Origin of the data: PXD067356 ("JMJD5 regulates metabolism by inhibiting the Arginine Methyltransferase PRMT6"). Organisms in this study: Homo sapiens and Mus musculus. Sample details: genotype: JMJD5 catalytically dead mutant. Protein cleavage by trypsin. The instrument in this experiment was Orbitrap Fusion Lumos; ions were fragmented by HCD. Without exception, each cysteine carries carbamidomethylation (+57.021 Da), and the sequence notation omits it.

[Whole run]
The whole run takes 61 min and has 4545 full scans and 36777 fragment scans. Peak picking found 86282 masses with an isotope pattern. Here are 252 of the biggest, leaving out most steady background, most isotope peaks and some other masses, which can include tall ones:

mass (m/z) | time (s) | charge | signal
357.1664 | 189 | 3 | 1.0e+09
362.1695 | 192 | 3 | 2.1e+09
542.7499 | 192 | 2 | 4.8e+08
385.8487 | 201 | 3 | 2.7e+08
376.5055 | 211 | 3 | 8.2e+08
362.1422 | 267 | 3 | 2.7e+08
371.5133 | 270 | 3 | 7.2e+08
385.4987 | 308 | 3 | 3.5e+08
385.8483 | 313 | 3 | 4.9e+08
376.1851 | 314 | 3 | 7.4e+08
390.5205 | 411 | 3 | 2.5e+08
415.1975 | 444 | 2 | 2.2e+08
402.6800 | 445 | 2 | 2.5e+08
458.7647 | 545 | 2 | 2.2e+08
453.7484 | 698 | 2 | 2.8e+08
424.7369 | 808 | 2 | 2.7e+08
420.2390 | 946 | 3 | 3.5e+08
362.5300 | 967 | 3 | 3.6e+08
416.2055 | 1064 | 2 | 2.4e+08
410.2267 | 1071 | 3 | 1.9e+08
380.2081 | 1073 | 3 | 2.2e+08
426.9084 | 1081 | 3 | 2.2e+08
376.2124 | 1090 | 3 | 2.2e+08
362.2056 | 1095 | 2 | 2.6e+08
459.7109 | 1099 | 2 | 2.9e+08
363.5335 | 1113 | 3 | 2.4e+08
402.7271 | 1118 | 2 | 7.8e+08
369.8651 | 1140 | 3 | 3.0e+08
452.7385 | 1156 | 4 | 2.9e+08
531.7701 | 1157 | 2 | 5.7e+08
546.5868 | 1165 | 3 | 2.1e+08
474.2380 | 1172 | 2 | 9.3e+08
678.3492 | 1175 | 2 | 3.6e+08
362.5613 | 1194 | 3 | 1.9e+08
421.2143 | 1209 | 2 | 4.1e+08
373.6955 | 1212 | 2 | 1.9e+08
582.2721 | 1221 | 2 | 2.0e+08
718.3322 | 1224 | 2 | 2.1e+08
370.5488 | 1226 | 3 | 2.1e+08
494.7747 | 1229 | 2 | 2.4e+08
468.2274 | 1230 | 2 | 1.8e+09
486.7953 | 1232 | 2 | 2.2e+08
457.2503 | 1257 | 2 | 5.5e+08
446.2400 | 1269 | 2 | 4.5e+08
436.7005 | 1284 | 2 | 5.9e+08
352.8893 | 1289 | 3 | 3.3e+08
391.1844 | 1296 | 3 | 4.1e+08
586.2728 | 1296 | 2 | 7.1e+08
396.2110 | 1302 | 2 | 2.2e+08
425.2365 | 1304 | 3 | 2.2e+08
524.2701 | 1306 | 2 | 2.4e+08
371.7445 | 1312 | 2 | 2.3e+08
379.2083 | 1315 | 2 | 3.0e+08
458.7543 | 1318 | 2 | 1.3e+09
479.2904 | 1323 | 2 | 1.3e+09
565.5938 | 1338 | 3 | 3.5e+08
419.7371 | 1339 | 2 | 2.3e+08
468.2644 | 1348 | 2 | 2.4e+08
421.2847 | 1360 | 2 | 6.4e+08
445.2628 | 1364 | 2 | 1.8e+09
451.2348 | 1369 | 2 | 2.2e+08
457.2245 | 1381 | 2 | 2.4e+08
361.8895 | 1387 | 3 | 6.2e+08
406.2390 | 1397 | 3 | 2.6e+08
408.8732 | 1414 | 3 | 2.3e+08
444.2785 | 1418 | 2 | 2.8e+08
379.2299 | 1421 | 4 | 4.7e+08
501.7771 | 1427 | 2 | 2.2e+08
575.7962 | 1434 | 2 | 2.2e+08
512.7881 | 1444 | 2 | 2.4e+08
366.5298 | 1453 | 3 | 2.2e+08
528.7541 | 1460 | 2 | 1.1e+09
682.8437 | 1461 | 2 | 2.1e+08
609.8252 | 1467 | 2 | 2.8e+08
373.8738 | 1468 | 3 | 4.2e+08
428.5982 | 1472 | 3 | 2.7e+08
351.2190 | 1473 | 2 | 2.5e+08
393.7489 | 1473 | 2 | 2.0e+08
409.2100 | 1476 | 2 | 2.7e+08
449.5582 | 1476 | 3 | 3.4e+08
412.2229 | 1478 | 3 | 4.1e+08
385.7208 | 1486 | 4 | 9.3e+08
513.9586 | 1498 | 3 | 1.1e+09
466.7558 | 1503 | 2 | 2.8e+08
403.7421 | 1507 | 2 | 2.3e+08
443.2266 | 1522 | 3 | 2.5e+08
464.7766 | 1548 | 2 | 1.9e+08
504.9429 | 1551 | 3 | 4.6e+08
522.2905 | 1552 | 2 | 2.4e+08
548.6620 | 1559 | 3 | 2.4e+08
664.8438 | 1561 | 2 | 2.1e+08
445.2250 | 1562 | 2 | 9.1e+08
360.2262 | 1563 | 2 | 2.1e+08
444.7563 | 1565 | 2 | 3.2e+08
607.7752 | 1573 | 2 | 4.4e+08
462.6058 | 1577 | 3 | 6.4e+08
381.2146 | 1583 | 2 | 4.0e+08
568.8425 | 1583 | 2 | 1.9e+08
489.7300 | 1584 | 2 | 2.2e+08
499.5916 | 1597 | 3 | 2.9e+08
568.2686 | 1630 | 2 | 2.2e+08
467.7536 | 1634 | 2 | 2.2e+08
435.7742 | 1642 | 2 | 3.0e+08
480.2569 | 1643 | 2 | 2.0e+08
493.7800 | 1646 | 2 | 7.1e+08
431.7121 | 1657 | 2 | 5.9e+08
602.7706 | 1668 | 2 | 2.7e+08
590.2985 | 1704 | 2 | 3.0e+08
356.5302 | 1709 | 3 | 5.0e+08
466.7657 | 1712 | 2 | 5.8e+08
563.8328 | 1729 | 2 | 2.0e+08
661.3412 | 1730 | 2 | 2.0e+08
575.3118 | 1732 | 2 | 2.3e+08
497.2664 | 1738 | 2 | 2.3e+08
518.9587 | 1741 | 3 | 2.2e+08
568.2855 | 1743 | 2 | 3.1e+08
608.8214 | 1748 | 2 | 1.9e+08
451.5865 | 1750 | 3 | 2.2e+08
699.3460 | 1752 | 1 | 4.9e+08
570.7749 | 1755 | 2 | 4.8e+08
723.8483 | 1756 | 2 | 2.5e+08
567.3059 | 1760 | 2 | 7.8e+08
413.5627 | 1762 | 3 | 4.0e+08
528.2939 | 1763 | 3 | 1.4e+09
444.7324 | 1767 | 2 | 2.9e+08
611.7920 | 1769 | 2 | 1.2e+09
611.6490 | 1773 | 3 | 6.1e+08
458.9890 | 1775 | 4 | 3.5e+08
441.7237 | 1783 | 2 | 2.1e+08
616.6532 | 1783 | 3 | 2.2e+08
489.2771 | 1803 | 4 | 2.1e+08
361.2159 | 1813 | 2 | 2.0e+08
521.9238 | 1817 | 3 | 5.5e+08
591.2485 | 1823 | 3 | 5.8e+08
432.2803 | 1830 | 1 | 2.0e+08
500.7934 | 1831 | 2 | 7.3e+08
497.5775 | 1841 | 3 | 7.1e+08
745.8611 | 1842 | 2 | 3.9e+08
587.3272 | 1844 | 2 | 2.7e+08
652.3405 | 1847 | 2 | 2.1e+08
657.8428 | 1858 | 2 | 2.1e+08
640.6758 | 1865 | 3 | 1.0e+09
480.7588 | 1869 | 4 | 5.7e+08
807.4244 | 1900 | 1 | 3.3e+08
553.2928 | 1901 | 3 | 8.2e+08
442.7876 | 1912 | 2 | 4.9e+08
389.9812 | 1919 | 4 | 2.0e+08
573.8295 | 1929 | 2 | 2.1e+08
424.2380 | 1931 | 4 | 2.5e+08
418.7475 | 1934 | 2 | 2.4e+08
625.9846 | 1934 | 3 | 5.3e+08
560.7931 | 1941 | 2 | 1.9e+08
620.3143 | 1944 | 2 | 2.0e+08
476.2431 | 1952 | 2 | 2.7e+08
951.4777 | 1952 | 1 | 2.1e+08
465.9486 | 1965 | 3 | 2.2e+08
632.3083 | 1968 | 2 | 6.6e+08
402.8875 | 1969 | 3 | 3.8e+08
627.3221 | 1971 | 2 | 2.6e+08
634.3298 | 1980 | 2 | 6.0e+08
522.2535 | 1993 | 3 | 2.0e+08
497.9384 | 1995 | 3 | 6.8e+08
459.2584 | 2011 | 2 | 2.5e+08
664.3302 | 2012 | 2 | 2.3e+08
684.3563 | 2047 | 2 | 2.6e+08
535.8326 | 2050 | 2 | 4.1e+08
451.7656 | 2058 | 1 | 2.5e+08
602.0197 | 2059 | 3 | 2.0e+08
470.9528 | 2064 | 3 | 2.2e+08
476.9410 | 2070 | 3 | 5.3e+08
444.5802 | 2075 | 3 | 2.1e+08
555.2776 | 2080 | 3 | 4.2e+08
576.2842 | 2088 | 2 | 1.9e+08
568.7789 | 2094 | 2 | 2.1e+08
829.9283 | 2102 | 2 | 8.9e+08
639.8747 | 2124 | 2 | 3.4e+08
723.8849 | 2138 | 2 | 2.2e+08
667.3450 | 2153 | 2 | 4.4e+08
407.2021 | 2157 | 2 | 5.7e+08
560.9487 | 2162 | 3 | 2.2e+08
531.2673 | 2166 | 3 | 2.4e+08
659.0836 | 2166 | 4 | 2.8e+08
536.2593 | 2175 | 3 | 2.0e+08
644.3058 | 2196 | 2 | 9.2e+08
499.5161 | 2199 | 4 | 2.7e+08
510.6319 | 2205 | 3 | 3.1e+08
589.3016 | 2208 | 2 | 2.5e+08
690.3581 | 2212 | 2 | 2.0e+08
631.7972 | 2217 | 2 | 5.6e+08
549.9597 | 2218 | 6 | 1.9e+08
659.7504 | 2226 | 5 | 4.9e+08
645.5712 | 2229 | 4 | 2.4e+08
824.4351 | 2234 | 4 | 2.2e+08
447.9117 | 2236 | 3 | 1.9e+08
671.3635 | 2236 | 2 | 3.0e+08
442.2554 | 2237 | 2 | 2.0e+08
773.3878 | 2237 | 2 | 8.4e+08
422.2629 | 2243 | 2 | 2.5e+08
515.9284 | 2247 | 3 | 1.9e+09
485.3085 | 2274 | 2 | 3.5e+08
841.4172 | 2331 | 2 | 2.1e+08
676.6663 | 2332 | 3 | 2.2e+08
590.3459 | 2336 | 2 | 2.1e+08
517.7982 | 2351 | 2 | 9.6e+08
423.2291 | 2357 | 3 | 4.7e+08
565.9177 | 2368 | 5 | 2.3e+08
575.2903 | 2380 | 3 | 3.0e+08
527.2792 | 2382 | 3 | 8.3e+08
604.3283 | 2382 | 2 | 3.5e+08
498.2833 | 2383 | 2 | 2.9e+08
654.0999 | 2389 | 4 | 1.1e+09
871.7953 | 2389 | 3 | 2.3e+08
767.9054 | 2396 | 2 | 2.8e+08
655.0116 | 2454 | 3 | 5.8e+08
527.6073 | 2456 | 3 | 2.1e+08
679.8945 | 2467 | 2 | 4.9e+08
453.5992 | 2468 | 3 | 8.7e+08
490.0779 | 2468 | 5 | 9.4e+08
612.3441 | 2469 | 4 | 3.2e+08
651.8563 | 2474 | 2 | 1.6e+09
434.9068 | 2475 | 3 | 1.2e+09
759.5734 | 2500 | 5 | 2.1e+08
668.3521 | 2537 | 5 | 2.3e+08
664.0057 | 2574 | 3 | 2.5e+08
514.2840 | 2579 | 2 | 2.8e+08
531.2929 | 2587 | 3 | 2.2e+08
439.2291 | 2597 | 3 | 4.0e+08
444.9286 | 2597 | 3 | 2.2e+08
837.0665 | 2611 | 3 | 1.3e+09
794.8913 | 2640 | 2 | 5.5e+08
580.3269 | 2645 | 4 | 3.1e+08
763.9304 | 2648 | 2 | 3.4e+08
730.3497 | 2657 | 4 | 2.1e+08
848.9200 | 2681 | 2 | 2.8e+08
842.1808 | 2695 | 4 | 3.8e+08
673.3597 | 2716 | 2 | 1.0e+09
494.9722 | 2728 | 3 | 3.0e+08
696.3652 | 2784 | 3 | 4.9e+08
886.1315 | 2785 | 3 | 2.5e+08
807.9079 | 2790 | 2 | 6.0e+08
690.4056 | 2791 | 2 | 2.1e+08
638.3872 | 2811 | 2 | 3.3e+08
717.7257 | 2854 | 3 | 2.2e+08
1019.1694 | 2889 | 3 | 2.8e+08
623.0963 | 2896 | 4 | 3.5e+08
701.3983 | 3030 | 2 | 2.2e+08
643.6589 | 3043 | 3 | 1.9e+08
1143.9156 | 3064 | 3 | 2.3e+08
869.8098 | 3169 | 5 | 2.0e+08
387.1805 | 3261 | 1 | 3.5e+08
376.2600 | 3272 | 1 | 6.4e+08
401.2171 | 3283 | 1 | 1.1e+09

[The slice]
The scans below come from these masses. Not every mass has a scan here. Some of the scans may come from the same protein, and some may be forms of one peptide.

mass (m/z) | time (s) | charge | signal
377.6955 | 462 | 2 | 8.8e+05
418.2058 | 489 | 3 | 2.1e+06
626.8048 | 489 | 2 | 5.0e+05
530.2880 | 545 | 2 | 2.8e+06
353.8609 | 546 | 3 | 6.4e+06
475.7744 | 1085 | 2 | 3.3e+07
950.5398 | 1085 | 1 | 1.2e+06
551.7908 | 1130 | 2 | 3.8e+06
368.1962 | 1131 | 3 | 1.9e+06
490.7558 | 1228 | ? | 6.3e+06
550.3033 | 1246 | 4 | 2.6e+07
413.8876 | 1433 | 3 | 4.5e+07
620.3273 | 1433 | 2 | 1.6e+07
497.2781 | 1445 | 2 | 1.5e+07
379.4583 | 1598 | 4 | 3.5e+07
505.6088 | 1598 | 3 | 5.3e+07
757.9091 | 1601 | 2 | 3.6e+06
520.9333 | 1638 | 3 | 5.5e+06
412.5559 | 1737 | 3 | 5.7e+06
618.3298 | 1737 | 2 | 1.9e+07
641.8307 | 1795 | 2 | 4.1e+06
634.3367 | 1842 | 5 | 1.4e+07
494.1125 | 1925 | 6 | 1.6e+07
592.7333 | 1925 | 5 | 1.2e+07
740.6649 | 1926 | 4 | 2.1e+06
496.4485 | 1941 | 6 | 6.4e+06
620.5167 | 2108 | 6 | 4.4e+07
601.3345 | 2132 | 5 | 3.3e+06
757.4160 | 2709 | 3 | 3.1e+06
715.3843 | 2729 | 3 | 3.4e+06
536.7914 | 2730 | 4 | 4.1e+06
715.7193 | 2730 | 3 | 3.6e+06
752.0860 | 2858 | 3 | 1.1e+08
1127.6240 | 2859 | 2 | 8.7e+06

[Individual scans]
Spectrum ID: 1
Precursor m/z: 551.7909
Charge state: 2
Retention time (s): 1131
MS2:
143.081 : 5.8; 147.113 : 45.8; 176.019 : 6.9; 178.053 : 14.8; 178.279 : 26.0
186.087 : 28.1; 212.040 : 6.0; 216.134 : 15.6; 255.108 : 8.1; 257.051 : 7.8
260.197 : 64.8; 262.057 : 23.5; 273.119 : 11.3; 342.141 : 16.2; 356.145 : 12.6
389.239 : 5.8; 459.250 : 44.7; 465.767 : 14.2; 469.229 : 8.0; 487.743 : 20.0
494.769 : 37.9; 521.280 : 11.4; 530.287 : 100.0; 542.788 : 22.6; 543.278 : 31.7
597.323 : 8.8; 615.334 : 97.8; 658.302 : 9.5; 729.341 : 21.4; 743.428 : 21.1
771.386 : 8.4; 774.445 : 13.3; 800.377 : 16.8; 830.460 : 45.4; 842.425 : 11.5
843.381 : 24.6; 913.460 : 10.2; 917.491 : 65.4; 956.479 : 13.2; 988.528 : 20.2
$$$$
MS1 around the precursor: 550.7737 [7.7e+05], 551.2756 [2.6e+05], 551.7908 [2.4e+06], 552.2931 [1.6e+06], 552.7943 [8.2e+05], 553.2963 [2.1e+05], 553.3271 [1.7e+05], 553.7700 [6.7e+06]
Explained peaks:
y1 +K: 147.11
y2 +I: 260.20
y3 +E: 389.24
y5 +PE: 615.33
y6 +K: 743.43
y7 +S: 830.46
y8 +S: 917.49
y8 2+: 459.25
y9 +A: 988.53
y9 2+: 494.77
b2 +(carb)-AA: 186.09
b3 +S: 273.12
b8: 843.38
y5-H2O: 597.32
b3-H2O: 255.11
b4-H2O: 342.14
prec-H2O 2+: 542.79
prec-NH3 2+: 543.28
int(SK): 216.13
int(PEE): 356.15
int(PEEI): 469.23
Candidate peptides:
1. (carb)-AASSKPEEIK (90%)
Source protein: Cyclin-T1 (CCNT1, O60563)

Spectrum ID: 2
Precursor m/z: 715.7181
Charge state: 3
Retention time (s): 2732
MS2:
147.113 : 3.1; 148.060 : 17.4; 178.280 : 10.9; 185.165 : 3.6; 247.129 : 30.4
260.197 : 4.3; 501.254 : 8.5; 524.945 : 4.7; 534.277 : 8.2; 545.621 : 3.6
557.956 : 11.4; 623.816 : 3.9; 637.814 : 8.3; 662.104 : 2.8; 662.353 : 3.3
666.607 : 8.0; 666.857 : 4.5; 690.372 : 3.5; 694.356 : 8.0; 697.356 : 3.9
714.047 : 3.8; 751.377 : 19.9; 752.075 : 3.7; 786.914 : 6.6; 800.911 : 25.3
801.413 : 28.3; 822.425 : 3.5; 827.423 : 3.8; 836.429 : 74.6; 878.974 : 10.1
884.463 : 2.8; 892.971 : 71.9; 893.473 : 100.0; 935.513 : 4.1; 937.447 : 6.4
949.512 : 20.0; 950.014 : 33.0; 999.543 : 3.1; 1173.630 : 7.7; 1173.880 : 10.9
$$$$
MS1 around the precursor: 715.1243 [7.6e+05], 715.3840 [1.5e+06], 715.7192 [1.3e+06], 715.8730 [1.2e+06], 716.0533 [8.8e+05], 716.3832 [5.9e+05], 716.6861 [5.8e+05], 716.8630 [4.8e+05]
Explained peaks:
y1 +E: 148.06
y2 +V: 247.13
b6: 822.43
b7 +D: 937.45
b10 2+ +LSH: 637.81
b11 2+ +I: 694.36
b12 2+ +N: 751.38
b13 2+ +V: 800.91
b14 2+ +A: 836.43
b15 2+ +L: 892.97
b16 2+ +I: 949.51
b14-H2O 2+: 827.42
b15-NH3 2+: 884.46
b13 2+ 13C: 801.41
b15 2+ 13C: 893.47
b16 2+ 13C: 950.01
Candidate peptides:
1. FHRHMIDLSHINVALIVE picked at isotope +1 (99%)
Source protein: RNA-binding protein 33 (RBM33, Q96EV2)

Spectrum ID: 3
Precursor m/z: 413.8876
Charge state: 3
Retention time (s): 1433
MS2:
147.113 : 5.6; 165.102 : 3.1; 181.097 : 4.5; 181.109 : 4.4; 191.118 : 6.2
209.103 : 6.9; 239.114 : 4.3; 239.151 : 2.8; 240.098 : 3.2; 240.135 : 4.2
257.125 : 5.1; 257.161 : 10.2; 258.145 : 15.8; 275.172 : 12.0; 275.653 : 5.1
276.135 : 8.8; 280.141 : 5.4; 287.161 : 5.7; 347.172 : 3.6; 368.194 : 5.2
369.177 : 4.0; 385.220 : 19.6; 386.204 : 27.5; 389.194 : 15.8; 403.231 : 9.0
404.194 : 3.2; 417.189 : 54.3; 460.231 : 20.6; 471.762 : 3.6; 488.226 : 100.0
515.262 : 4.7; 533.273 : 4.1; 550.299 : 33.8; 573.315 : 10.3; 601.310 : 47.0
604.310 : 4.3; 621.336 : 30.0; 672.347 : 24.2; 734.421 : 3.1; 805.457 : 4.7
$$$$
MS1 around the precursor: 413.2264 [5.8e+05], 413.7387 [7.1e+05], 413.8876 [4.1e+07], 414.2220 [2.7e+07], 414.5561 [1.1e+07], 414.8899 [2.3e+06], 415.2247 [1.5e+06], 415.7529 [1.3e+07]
Explained peaks:
y1 +K: 147.11
y2 +Q: 275.17
y3 +Q: 403.23
y4 +F: 550.30
y4 2+: 275.65
y5 +A: 621.34
y6 +L: 734.42
y7 +A: 805.46
y8 2+ +H: 471.76
y2-H2O: 257.16
y2-NH3: 258.15
y3-H2O: 385.22
y3-NH3: 386.20
y4-NH3: 533.27
y5-NH3: 604.31
b4-H2O: 417.19
b5-H2O: 488.23
b6-H2O: 601.31
b7-H2O: 672.35
int(AH-CO): 181.11
int(AH): 209.10
int(QQ): 257.13
int(FQ): 276.14
int(AHA): 280.14
int(AFQ): 347.17
int(FQQ): 404.19
Candidate peptides:
1. EPAHALAFQQK (99%)
Source protein: RNA-binding protein 33 (RBM33, Q96EV2)

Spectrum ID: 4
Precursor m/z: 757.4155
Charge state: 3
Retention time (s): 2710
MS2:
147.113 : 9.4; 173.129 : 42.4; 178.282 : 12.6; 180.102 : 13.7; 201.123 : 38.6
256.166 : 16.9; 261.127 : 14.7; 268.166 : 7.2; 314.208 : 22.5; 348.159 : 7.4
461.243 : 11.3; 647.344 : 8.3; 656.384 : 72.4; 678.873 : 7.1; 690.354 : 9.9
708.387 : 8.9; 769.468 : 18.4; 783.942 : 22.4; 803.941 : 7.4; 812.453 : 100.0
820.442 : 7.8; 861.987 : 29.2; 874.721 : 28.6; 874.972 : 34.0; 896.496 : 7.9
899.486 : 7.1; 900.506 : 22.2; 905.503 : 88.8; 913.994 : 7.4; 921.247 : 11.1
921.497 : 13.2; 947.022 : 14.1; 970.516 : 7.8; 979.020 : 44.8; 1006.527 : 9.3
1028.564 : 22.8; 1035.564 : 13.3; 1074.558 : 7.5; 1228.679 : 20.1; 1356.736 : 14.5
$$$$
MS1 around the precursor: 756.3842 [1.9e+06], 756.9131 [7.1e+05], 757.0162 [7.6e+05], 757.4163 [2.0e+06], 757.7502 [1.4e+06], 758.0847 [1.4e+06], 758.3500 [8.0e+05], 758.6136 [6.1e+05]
Explained peaks:
y1 +K: 147.11
y5: 656.38
y6 +L: 769.47
y7 +M: 900.51
y8 +Q: 1028.56
y10 +SL: 1228.68
y11 +Q: 1356.74
y11 2+: 678.87
y13 2+ +PI: 783.94
y14 2+ +G: 812.45
y15 2+ +V: 861.99
y16 2+ +S: 905.50
y17 2+ +M(ox): 979.02
y18 2+ +L: 1035.56
b2 +SL: 201.12
b3 +L: 314.21
b4 +M(ox): 461.24
b6 +SV: 647.34
y14-NH3 2+: 803.94
y17-CH4SO 2+: 947.02
y17-NH3 2+: 970.52
b9-H2O: 896.50
a2: 173.13
int(LM(ox)): 261.13
int(GPI): 268.17
int(LM(ox)S): 348.16
Candidate peptides:
1. SLLM(ox)SVGPIQSLQMLPQQRK (99%)
Source protein: RNA-binding protein 33 (RBM33, Q96EV2)

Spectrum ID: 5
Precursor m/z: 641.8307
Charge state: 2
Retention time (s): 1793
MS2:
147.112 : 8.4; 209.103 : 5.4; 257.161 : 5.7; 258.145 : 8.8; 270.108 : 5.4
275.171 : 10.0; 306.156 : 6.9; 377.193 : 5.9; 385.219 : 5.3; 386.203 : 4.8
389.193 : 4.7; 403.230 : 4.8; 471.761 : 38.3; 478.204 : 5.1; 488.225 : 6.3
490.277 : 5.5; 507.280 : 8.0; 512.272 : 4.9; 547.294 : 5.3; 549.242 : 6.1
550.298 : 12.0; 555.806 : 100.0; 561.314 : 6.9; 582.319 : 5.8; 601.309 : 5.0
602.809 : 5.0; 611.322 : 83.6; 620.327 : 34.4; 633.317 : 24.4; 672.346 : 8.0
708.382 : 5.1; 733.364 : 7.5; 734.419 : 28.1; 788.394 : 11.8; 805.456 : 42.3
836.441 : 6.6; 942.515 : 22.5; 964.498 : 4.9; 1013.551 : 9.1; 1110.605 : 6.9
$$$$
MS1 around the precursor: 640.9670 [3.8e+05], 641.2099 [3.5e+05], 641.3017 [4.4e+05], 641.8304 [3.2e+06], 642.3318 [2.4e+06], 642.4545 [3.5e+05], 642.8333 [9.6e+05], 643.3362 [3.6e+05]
Compared with scan 3, the neutral mass is about 43.01 Da heavier. Shared peaks include that scan's y1, y2, y3, y4, y6, y7 and y8 2+.
Explained peaks:
y1 +K: 147.11
y2 +Q: 275.17
y3 +Q: 403.23
y4 +F: 550.30
y6 +LA: 734.42
y7 +A: 805.46
y8 +H: 942.52
y8 2+: 471.76
y9 +A: 1013.55
y9 2+: 507.28
y10 +P: 1110.61
y10 2+: 555.81
b2 +(carb)-EP: 270.11
b4 +AH: 478.20
b5 +A: 549.24
b7 +LA: 733.36
y2-H2O: 257.16
y2-NH3: 258.15
y3-H2O: 385.22
y3-NH3: 386.20
y10-NH3 2+: 547.29
prec-NH3 2+: 633.32
int(AH): 209.10
int(PAH): 306.16
int(PAHA): 377.19
int(PAHAL): 490.28
int(PAHALA): 561.31
Candidate peptides:
1. (carb)-EPAHALAFQQK (90%)
Source protein: RNA-binding protein 33 (RBM33, Q96EV2)

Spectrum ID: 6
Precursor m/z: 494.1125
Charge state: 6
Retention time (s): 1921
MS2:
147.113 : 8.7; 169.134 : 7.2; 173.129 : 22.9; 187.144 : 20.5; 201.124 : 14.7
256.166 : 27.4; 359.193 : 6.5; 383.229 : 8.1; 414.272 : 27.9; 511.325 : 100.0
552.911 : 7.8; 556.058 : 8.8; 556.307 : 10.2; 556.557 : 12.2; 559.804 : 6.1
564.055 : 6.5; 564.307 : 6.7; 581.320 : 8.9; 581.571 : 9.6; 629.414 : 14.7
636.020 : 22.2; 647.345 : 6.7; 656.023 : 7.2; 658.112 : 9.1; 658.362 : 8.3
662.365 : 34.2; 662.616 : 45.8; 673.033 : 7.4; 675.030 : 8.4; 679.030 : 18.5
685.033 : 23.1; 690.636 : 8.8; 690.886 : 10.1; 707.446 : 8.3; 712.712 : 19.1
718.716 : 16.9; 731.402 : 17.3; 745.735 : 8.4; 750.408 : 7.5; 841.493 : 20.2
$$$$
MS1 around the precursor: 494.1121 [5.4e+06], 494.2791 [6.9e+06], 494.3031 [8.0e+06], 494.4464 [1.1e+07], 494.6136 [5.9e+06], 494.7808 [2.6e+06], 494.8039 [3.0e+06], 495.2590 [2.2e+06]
Explained peaks:
y1 +K: 147.11
y4 +PGI: 414.27
y5 +P: 511.33
y5 2+: 256.17
y7 +PV: 707.45
y15 2+: 731.40
y19 3+: 636.02
b2 +VT: 201.12
a2: 173.13
Candidate peptides:
1. VTLTRGGLQQPPHLPAGPHAHSPVPPGIK (90%)
Source protein: RNA-binding protein 33 (RBM33, Q96EV2)

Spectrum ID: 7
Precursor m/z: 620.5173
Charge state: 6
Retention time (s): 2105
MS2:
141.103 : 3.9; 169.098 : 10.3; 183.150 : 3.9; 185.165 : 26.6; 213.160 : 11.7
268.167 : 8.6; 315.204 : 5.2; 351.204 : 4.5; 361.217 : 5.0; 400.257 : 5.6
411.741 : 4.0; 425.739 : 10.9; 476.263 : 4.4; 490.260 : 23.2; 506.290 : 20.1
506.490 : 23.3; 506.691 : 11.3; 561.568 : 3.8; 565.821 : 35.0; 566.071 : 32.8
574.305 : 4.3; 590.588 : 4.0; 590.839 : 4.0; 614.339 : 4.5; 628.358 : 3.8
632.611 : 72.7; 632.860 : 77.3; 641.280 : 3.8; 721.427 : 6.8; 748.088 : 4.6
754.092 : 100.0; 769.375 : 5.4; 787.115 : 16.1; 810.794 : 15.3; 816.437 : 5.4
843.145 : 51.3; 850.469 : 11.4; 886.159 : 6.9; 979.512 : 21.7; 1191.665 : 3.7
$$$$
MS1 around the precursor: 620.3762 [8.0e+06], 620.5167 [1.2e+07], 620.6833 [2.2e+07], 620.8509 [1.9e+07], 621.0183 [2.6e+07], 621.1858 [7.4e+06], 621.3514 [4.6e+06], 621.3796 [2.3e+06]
Explained peaks:
y4: 400.26
y6 2+ +TK: 315.20
y21 3+: 754.09
y22 3+ +V: 787.12
y23 3+ +A: 810.79
y24 3+ +P: 843.15
y25 3+ +E: 886.16
b2 +VL: 213.16
b11: 1191.67
a2: 185.17
int(PAV): 268.17
int(PADVEE): 641.28
Candidate peptides:
1. VLPIKPADVEEPAVPQTPRVASIQGRPQDTKPGVK (60%)
Source protein: RNA-binding protein 33 (RBM33, Q96EV2), if the peptide is right

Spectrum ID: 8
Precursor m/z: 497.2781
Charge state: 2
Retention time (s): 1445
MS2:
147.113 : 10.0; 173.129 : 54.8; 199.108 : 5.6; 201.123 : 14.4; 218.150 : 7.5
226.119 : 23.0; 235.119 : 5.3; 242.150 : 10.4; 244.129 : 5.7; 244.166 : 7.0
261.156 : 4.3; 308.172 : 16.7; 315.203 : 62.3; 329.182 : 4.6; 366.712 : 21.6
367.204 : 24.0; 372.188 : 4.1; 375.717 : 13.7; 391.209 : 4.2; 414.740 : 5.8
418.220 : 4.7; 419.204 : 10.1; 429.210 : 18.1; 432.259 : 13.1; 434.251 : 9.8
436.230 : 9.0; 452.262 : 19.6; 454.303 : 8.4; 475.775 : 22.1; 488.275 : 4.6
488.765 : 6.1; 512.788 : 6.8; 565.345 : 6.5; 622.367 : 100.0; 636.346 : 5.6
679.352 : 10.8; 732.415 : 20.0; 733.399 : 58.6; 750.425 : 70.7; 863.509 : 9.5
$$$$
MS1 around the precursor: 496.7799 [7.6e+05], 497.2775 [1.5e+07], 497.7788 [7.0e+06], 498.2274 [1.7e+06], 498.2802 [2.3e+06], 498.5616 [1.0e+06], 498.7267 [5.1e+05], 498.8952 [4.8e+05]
Explained peaks:
y1 +K: 147.11
y2 +A: 218.15
y3 +P: 315.20
y4 +H: 452.26
y5 +I: 565.35
y6 +G: 622.37
y7 +Q: 750.43
y7 2+: 375.72
y8 +I: 863.51
y8 2+: 432.26
b2 +(carb)-SI: 244.13
b3 +Q: 372.19
b4 +G: 429.21
b6 +IH: 679.35
y2-NH3: 201.12
y4-H2O: 434.25
y7-NH3: 733.40
y7-NH3 2+: 367.20
b2-H2O: 226.12
prec-H2O 2+: 488.28
prec-NH3 2+: 488.77
int(HP): 235.12
int(IQ): 242.15
int(GIH): 308.17
int(QGIH): 436.23
Candidate peptides:
1. (carb)-SIQGIHPAK (90%)
Source protein: RNA-binding protein 33 (RBM33, Q96EV2)

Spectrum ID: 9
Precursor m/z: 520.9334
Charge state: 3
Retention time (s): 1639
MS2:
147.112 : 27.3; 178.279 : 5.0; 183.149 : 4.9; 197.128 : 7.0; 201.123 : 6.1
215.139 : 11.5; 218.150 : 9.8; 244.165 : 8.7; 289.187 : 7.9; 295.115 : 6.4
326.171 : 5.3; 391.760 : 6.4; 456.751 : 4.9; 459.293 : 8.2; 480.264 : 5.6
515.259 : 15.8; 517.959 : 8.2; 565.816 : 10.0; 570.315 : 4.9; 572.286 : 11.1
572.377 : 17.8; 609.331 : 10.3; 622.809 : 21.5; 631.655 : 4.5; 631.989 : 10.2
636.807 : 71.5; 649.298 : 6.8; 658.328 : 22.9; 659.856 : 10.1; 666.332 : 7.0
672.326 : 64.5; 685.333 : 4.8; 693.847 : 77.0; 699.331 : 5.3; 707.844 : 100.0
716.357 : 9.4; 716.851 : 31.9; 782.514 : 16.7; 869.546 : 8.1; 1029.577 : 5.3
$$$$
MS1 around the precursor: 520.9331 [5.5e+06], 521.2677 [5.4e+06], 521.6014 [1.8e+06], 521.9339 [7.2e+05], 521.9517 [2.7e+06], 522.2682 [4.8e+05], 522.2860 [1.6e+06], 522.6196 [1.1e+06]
Explained peaks:
y1 +K: 147.11
y2 +A: 218.15
y3 +A: 289.19
y6 +ACE: 649.30
b4: 570.32
b6 2+ +WR: 456.75
b8 2+ +AC: 572.29
b9 2+ +E: 636.81
b10 2+ +A: 672.33
b11 2+ +A: 707.84
y2-NH3: 201.12
y11-H2O 2+: 693.85
b11-NH3 2+: 699.33
prec-NH3 3+: 515.26
Candidate peptides:
1. RIWNWRACEAAK (99%)
Source protein: Cyclin-T1 (CCNT1, O60563)

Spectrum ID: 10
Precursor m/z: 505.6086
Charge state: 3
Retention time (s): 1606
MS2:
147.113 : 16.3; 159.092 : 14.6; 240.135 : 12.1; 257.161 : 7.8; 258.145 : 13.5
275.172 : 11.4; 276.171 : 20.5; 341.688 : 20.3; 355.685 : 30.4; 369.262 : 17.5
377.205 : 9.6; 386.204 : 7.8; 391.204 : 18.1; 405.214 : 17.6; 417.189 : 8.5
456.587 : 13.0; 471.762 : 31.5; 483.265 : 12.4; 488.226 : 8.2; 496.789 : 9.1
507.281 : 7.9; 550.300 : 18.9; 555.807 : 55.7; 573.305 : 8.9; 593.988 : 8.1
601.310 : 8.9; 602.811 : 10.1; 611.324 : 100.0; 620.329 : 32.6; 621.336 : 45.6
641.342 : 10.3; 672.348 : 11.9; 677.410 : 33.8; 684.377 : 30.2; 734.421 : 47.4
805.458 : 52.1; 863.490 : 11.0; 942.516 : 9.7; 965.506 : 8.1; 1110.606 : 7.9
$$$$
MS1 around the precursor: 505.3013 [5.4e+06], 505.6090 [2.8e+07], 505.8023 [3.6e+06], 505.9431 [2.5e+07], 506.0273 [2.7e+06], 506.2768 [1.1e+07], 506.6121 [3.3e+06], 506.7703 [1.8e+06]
Compared with scan 3, this peptide measures about 275.16 Da heavier. Recurring here: that scan's y1, y2, y4, y5, y6, y7 and y8 2+.
Explained peaks:
y1 +K: 147.11
y2 +Q: 275.17
y4 +FQ: 550.30
y5 +A: 621.34
y6 +L: 734.42
y7 +A: 805.46
y8 +H: 942.52
y8 2+: 471.76
y9 2+ +A: 507.28
y10 +P: 1110.61
y10 2+: 555.81
y11 2+ +E: 620.33
y12 2+ +K: 684.38
y12 3+: 456.59
b2 +FK: 276.17
b3 +E: 405.21
b5 +PA: 573.31
b6 2+ +H: 355.69
b7 2+ +A: 391.20
b9 2+ +LA: 483.27
y2-H2O: 257.16
y2-NH3: 258.15
y3-NH3: 386.20
y11-H2O 2+: 611.32
Candidate peptides:
1. FKEPAHALAFQQK (99%)
Source protein: RNA-binding protein 33 (RBM33, Q96EV2)
Probable second peptide in the scan: RVLPPNWK/2 at m/z 505.30, with b3 369.26, y5 641.34, b6 677.41, b7 863.49

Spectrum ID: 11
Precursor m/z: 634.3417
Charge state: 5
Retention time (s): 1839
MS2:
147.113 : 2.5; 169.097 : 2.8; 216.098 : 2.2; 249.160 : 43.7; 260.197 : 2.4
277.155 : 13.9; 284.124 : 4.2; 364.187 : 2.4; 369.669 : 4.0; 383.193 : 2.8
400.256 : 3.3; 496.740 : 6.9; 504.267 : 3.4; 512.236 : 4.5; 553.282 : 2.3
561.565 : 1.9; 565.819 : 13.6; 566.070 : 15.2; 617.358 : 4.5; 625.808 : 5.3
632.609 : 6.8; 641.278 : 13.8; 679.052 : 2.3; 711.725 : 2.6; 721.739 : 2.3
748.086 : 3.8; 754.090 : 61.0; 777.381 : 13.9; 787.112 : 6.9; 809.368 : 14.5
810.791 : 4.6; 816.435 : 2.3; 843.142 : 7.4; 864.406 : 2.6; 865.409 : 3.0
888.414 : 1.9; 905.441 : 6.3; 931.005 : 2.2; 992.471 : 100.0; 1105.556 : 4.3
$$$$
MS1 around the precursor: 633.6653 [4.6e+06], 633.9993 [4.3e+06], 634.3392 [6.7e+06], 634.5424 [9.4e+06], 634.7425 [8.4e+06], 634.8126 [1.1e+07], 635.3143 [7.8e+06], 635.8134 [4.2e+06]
Explained peaks:
y1 +K: 147.11
y4 +PGV: 400.26
y19 3+: 679.05
y20 3+ +Q: 721.74
y21 3+ +P: 754.09
y22 3+ +V: 787.11
y23 3+ +A: 810.79
y24 3+ +P: 843.14
b2 +PA: 169.10
b3 +D: 284.12
b4 +V: 383.19
b5 +E: 512.24
b6 +E: 641.28
b8 +PA: 809.37
Candidate peptides:
1. PADVEEPAVPQTPRVASIQGRPQDTKPGVK (90%)
Source protein: RNA-binding protein 33 (RBM33, Q96EV2)

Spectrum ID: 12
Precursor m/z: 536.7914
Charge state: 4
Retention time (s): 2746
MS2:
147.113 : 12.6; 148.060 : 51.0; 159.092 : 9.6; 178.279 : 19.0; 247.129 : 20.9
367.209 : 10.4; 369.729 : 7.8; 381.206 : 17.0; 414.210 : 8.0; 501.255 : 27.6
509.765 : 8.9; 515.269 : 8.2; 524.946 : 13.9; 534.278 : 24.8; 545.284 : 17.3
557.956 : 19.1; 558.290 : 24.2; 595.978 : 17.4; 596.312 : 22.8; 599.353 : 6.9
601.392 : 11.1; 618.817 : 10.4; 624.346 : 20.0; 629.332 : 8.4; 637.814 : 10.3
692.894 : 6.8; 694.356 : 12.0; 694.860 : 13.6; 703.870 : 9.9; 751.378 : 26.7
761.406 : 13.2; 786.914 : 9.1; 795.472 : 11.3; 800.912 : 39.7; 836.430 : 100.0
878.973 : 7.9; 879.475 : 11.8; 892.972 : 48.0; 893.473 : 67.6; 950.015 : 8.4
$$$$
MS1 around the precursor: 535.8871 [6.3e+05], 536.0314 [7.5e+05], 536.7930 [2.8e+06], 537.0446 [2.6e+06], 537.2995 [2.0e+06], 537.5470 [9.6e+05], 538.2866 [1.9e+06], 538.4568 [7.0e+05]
Explained peaks:
y1 +E: 148.06
y2 +V: 247.13
b10 2+: 637.81
b11 2+ +I: 694.36
b12 2+ +N: 751.38
b12 3+: 501.26
b13 2+ +V: 800.91
b13 3+: 534.28
b14 2+ +A: 836.43
b14 3+: 557.96
b15 2+ +L: 892.97
b14 3+ 13C: 558.29
b11 2+ 13C: 694.86
b15 2+ 13C: 893.47
Candidate peptides:
1. FHRHMIDLSHINVALIVE (90%)
Source protein: RNA-binding protein 33 (RBM33, Q96EV2)

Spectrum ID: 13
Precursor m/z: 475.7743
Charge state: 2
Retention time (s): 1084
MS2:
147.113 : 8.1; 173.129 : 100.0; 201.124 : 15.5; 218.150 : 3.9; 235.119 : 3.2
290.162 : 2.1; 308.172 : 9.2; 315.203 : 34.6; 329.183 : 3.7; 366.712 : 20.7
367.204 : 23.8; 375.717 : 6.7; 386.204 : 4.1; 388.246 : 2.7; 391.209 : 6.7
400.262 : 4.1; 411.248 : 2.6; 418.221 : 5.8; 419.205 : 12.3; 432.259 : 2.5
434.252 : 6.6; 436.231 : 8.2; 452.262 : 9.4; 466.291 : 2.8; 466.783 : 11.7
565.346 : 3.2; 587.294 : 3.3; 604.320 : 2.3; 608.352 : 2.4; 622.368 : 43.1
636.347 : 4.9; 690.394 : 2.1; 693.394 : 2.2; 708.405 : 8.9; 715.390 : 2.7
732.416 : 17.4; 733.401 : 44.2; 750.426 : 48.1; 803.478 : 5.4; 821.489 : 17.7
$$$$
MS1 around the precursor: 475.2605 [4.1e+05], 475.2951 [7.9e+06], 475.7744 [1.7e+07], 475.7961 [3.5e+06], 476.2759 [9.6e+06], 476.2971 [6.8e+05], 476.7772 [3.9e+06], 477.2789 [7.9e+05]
Compared with scan 8, the neutral mass is about 43.01 Da lighter. The peaks in common include scan 8's y2, y3, y4, y5, y6, y7, y7 2+ and y8 2+. Shifted by that mass: scan 8's b2 to 201.12, b3 to 329.18, b4 to 386.20, b6 to 636.35.
Explained peaks:
y1 +K: 147.11
y2 +A: 218.15
y3 +P: 315.20
y4 +H: 452.26
y5 +I: 565.35
y6 +G: 622.37
y7 +Q: 750.43
y7 2+: 375.72
y8 2+ +I: 432.26
b2 +SI: 201.12
b3 +Q: 329.18
b4 +G: 386.20
b6 +IH: 636.35
b7 +P: 733.40
b7 2+: 367.20
y4-H2O: 434.25
b7-H2O: 715.39
a2: 173.13
a6: 608.35
int(HP): 235.12
int(GIH): 308.17
int(QGIH): 436.23
Candidate peptides:
1. SIQGIHPAK (99%)
Source protein: RNA-binding protein 33 (RBM33, Q96EV2)
Probable second peptide in the scan: KLERYLK/2 at m/z 475.30, with b5 690.39, y5 708.41, b6 803.48, y6 821.49

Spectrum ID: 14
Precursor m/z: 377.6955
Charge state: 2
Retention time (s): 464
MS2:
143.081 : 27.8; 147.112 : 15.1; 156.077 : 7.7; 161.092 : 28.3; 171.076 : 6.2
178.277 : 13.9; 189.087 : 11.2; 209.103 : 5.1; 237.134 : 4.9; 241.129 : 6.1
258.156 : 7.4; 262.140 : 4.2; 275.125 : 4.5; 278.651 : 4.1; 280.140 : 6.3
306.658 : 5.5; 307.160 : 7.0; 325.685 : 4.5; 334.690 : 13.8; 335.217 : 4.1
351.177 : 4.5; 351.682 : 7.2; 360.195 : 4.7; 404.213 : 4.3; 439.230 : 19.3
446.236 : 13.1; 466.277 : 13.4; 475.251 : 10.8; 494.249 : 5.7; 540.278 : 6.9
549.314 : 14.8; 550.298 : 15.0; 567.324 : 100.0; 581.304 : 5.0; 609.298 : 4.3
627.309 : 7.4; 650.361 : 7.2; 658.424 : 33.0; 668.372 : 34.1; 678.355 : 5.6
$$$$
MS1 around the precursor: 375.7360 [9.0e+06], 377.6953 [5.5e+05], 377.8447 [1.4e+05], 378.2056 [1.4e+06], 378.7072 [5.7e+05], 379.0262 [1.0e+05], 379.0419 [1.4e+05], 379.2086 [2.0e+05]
Explained peaks:
y1 +K: 147.11
y2 +D: 262.14
y4 +AA: 404.21
y5 +A: 475.25
y6 2+ +H: 306.66
b1 +(carb)-V: 143.08
b2 +H: 280.14
b3 +A: 351.18
Candidate peptides:
1. (carb)-VHAAADK (90%)
Source protein: Cyclin-T1 (CCNT1, O60563)

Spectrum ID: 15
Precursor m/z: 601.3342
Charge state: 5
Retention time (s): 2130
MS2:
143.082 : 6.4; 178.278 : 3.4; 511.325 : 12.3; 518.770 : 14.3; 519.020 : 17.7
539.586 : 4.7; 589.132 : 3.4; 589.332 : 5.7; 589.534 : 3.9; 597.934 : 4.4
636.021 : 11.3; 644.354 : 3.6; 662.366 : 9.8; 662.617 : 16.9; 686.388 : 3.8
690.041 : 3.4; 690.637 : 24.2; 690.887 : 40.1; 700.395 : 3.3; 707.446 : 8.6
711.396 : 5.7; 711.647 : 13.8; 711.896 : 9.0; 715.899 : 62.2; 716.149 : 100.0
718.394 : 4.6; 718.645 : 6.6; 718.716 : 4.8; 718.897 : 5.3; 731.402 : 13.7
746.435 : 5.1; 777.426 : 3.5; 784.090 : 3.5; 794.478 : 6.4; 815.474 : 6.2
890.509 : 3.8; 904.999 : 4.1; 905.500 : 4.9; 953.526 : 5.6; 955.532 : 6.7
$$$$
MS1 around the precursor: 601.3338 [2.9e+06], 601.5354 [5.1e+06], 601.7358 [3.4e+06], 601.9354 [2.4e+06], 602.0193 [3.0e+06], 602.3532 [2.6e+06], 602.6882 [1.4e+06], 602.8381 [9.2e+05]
Explained peaks:
y5: 511.33
y7 +PV: 707.45
y8 +S: 794.48
y15 2+: 731.40
y18 2+ +PHL: 905.00
y19 2+ +P: 953.53
y19 3+: 636.02
b1 +(carb)-V: 143.08
prec-NH3 5+: 597.93
y18 2+ 13C: 905.50
Candidate peptides:
1. (carb)-VTLTRGGLQQPPHLPAGPHAHSPVPPGIK (35%)
Source protein: RNA-binding protein 33 (RBM33, Q96EV2), if the peptide is right

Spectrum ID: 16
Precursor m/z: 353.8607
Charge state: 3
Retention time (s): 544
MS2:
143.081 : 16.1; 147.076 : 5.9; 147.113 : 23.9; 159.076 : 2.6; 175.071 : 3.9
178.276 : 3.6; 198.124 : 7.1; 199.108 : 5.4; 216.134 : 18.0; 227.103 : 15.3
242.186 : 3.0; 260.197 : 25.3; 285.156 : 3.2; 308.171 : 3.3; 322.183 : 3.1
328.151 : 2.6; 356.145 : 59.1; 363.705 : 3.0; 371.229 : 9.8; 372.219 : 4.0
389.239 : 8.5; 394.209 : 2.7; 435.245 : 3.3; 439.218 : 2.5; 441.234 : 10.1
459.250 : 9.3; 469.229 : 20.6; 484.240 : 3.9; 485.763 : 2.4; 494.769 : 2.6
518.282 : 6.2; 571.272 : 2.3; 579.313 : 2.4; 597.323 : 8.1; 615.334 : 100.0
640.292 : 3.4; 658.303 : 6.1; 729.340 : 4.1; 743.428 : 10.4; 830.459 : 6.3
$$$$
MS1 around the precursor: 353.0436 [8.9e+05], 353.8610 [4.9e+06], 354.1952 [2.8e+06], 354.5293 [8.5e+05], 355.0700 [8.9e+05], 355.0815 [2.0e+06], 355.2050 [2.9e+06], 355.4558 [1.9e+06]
Relative to scan 1, this peptide measures about 43.01 Da lighter. Shared peaks include scan 1's y1, y2, y3, y5, y6, y7, y8 2+ and y9 2+. Moved by the same mass: scan 1's b2 to 143.08.
Explained peaks:
y1 +K: 147.11
y2 +I: 260.20
y3 +E: 389.24
y4 +E: 518.28
y5 +P: 615.33
y5 2+: 308.17
y6 +K: 743.43
y6 2+: 372.22
y7 +S: 830.46
y8 2+ +S: 459.25
y9 2+ +A: 494.77
b2 +AA: 143.08
y2-H2O: 242.19
y3-H2O: 371.23
y5-H2O: 597.32
y6-NH3 2+: 363.71
y9-H2O 2+: 485.76
int(SS-CO): 147.08
int(AS): 159.08
int(SS): 175.07
int(SK-H2O): 198.12
int(PE-CO): 199.11
int(SK): 216.13
int(PE): 227.10
int(PEE): 356.15
int(PEEI): 469.23
int(KPEE): 484.24
Candidate peptides:
1. AASSKPEEIK (99%)
Source protein: Cyclin-T1 (CCNT1, O60563)

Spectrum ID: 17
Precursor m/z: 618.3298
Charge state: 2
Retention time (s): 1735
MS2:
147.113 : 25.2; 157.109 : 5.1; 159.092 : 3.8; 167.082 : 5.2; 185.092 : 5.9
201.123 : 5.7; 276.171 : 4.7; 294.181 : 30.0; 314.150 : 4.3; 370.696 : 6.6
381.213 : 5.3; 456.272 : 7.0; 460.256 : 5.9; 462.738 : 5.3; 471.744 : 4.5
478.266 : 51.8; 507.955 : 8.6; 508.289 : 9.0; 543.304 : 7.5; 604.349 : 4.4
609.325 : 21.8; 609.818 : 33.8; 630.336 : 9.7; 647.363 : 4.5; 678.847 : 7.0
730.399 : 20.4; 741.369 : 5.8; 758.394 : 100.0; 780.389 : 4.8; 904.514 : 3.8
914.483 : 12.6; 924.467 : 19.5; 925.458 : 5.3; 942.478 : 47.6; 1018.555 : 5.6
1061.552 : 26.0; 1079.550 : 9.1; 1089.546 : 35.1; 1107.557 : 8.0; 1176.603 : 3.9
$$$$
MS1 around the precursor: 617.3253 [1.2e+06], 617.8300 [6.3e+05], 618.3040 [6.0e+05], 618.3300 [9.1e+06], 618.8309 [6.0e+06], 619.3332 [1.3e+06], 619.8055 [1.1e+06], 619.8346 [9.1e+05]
Explained peaks:
y1 +K: 147.11
y2 +F: 294.18
y3 +S: 381.21
y4 +P: 478.27
y7 +SSQ: 780.39
y9 +WL: 1079.55
b3 +RWL: 456.27
b4 +S: 543.30
b5 +S: 630.34
b6 +Q: 758.39
b8 +PS: 942.48
b8 2+: 471.74
b9 +F: 1089.55
y2-H2O: 276.17
y4-H2O: 460.26
b6-NH3: 741.37
b6-H2O 2+: 370.70
b8-H2O: 924.47
b8-NH3: 925.46
b8-H2O 2+: 462.74
a6: 730.40
a8: 914.48
a9: 1061.55
prec-H2O 2+: 609.33
prec-NH3 2+: 609.82
int(PS-H2O): 167.08
int(PS): 185.09
int(LS): 201.12
imm(W): 159.09
Candidate peptides:
1. RWLSSQPSFK (99%)
Source protein: Cyclin-T1 (CCNT1, O60563)

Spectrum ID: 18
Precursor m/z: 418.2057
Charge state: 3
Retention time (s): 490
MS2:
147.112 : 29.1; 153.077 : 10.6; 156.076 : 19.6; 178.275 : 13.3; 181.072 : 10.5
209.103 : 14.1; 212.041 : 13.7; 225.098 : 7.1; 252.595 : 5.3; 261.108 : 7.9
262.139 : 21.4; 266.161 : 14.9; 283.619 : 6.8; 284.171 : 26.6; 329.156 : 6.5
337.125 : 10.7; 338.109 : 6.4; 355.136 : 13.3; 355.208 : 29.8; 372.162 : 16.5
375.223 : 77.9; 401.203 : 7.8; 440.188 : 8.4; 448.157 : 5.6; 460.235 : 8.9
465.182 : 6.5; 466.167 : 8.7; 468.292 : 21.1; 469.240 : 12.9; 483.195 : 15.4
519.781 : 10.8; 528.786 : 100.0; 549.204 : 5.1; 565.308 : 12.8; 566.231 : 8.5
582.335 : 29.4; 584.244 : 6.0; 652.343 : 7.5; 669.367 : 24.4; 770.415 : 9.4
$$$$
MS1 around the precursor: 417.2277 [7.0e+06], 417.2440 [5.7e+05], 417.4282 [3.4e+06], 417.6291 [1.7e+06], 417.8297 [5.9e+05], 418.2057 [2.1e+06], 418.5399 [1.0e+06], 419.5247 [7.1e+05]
Explained peaks:
y1 +K: 147.11
y2 +H: 284.17
y3 +A: 355.21
y4 +L: 468.29
y5 +N: 582.34
y6 +S: 669.37
y7 +T: 770.42
b1 +(carb)-H: 181.07
b3 +SS: 355.14
b4 +Q: 483.20
b5 +T: 584.24
y2-H2O: 266.16
y5-NH3: 565.31
y6-NH3: 652.34
b3-H2O: 337.13
b4-H2O: 465.18
b4-NH3: 466.17
b5-H2O: 566.23
b5-H2O 2+: 283.62
a1: 153.08
int(AH): 209.10
Candidate peptides:
1. (carb)-HSSQTSNLAHK (90%)
Source protein: Cyclin-T1 (CCNT1, O60563)

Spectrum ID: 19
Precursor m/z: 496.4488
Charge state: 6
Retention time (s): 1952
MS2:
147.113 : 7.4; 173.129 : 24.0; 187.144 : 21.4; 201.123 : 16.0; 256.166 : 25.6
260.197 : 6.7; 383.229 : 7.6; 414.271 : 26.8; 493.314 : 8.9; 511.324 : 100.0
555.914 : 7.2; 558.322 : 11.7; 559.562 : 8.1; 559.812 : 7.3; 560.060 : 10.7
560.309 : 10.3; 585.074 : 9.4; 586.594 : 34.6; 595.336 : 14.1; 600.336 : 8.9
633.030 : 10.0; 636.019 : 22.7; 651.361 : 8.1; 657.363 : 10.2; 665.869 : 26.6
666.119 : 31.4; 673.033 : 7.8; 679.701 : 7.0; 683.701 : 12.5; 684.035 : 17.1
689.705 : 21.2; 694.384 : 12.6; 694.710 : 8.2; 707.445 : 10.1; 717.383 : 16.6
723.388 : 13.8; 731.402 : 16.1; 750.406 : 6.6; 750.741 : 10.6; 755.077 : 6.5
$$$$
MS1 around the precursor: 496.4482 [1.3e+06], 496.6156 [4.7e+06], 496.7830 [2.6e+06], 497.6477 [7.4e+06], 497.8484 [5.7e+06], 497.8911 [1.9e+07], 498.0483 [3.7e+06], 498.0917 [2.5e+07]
Explained peaks:
y1 +K: 147.11
y2 +I: 260.20
y4 +PG: 414.27
y5 +P: 511.32
y5 2+: 256.17
y7 +PV: 707.45
y15 2+: 731.40
y19 3+: 636.02
b2 +VT: 201.12
a2: 173.13
Candidate peptides:
1. VTLTR(me)GGLQQPPHLPAGPHAHSPVPPGIK (30%)
Source protein: RNA-binding protein 33 (RBM33, Q96EV2), if the peptide is right

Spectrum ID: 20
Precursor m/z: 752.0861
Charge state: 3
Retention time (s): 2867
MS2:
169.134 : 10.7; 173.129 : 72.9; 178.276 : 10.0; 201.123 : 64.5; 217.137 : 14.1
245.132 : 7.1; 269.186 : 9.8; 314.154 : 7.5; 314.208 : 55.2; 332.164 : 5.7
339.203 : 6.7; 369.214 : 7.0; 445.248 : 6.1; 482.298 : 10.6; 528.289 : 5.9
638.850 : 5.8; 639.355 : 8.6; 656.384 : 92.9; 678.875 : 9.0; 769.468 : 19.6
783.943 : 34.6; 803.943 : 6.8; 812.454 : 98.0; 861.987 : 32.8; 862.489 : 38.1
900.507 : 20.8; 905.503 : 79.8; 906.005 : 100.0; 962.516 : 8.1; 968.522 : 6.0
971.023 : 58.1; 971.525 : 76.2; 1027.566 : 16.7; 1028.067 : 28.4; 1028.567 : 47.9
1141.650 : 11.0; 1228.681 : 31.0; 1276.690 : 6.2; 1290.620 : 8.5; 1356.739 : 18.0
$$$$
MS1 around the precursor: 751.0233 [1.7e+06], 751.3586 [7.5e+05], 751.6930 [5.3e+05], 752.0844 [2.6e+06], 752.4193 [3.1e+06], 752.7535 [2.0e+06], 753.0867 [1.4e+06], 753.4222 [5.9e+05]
Compared with scan 4, this peptide measures about 15.99 Da lighter. Recurring here: scan 4's y8, y10, y11, y11 2+, y13 2+, y14 2+, y15 2+ and y16 2+. Moved by the same mass, divided by the ion's charge: that scan's b4 to 445.25, y17 2+ to 971.02, y18 2+ to 1027.57.
Explained peaks:
y5: 656.38
y6 +L: 769.47
y7 +M: 900.51
y8 +Q: 1028.57
y9 +L: 1141.65
y10 +S: 1228.68
y11 +Q: 1356.74
y11 2+: 678.88
y13 2+ +PI: 783.94
y14 2+ +G: 812.45
y15 2+ +V: 861.99
y16 2+ +S: 905.50
y17 2+ +M: 971.02
y18 2+ +L: 1027.57
b2 +SL: 201.12
b3 +L: 314.21
b4 +M: 445.25
y5-NH3: 639.36
y14-NH3 2+: 803.94
y17-NH3 2+: 962.52
a2: 173.13
int(LM-CO): 217.14
int(LM): 245.13
int(LMS-H2O): 314.15
int(LMS): 332.16
int(PIQ): 339.20
y15 2+ 13C: 862.49
y16 2+ 13C: 906.01
y17 2+ 13C: 971.53
y18 2+ 13C: 1028.07
Candidate peptides:
1. SLLMSVGPIQSLQMLPQQRK (99%)
Source protein: RNA-binding protein 33 (RBM33, Q96EV2)

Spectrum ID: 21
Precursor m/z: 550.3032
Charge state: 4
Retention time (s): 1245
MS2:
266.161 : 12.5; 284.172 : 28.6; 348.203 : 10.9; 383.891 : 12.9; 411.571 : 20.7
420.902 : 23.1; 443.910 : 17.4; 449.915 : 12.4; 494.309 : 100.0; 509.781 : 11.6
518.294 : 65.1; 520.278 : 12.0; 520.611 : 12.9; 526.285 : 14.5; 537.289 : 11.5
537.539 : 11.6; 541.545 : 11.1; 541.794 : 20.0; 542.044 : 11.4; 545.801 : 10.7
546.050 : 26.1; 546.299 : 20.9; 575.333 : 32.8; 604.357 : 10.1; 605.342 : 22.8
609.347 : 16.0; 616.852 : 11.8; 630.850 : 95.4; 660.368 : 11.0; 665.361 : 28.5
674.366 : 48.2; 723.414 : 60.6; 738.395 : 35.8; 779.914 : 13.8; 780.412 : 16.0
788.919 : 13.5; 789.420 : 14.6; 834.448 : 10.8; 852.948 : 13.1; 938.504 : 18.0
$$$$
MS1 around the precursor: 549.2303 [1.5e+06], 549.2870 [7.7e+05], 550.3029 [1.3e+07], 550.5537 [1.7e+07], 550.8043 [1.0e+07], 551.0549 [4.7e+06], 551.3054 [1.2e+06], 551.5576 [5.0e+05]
Explained peaks:
y2 +HK: 284.17
y4 +PL: 494.31
y6 +TQ: 723.41
y8 +SQ: 938.50
b8 2+: 518.29
b10 2+ +PQ: 630.85
b10 3+: 420.90
b11 2+ +S: 674.37
b11 3+: 449.92
b12 2+ +Q: 738.40
b13 2+ +T: 788.92
b13 3+: 526.29
b14 2+ +Q: 852.95
y5-NH3: 605.34
y7-NH3: 834.45
b8-NH3 2+: 509.78
b11-H2O 2+: 665.36
b13-H2O 2+: 779.91
b13-NH3 2+: 780.41
a2: 266.16
prec-H2O 4+: 545.80
prec-NH3 4+: 546.05
int(PLH): 348.20
prec-NH3 4+ 13C: 546.30
b13 2+ 13C: 789.42
Candidate peptides:
1. (carb)-HLRQTRTVPQSQTQPLHK (35%)
Source protein: RNA-binding protein 33 (RBM33, Q96EV2), if the peptide is right

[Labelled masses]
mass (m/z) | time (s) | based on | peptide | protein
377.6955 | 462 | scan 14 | (carb)-VHAAADK | CCNT1
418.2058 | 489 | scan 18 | (carb)-HSSQTSNLAHK | CCNT1
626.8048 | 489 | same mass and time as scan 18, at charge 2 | (carb)-HSSQTSNLAHK | CCNT1
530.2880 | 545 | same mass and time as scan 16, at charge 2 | AASSKPEEIK | CCNT1
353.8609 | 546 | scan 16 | AASSKPEEIK | CCNT1
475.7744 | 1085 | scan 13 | SIQGIHPAK | RBM33
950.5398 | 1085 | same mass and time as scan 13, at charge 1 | SIQGIHPAK | RBM33
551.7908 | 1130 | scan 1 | (carb)-AASSKPEEIK | CCNT1
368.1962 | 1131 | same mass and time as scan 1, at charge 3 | (carb)-AASSKPEEIK | CCNT1
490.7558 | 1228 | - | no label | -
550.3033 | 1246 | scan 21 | (carb)-HLRQTRTVPQSQTQPLHK (only a guess) | RBM33, if the peptide is right
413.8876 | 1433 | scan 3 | EPAHALAFQQK | RBM33
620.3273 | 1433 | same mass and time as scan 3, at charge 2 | EPAHALAFQQK | RBM33
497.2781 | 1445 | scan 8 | (carb)-SIQGIHPAK | RBM33
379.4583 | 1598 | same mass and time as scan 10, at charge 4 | FKEPAHALAFQQK | RBM33
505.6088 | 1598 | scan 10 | FKEPAHALAFQQK | RBM33
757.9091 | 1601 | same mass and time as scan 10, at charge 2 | FKEPAHALAFQQK | RBM33
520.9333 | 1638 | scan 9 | RIWNWRACEAAK | CCNT1
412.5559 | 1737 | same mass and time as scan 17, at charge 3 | RWLSSQPSFK | CCNT1
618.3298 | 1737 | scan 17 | RWLSSQPSFK | CCNT1
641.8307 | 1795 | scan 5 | (carb)-EPAHALAFQQK | RBM33
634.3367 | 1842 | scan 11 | PADVEEPAVPQTPRVASIQGRPQDTKPGVK | RBM33
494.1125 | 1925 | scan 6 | VTLTRGGLQQPPHLPAGPHAHSPVPPGIK | RBM33
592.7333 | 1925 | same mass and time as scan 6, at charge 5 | VTLTRGGLQQPPHLPAGPHAHSPVPPGIK | RBM33
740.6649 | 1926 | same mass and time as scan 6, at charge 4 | VTLTRGGLQQPPHLPAGPHAHSPVPPGIK | RBM33
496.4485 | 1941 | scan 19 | VTLTR(me)GGLQQPPHLPAGPHAHSPVPPGIK (only a guess) | RBM33, if the peptide is right
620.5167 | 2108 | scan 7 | VLPIKPADVEEPAVPQTPRVASIQGRPQDTKPGVK (uncertain) | RBM33, if the peptide is right
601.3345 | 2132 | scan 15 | (carb)-VTLTRGGLQQPPHLPAGPHAHSPVPPGIK (only a guess) | RBM33, if the peptide is right
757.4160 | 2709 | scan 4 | SLLM(ox)SVGPIQSLQMLPQQRK | RBM33
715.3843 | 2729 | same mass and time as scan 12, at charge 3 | FHRHMIDLSHINVALIVE | RBM33
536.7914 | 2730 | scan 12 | FHRHMIDLSHINVALIVE | RBM33
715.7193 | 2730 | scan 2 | FHRHMIDLSHINVALIVE picked at isotope +1 | RBM33
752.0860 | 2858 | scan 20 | SLLMSVGPIQSLQMLPQQRK | RBM33
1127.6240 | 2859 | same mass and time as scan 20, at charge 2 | SLLMSVGPIQSLQMLPQQRK | RBM33

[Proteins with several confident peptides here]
- Scans 1, 9, 14, 16, 17 and 18: 5 peptides of Cyclin-T1 (CCNT1, O60563). These scans cover residues 254-265, 333-342, 472-481, 486-492 and 547-557 of its 726 residues.
- Scans 2, 3, 4, 5, 6, 8, 10, 11, 12, 13 and 20: 7 peptides of RNA-binding protein 33 (RBM33, Q96EV2). These scans cover residues 935-964, 1024-1061, 1116-1135 and 1140-1170 of its 1170 residues. Scans 7, 15, 19 and 21 may belong here too.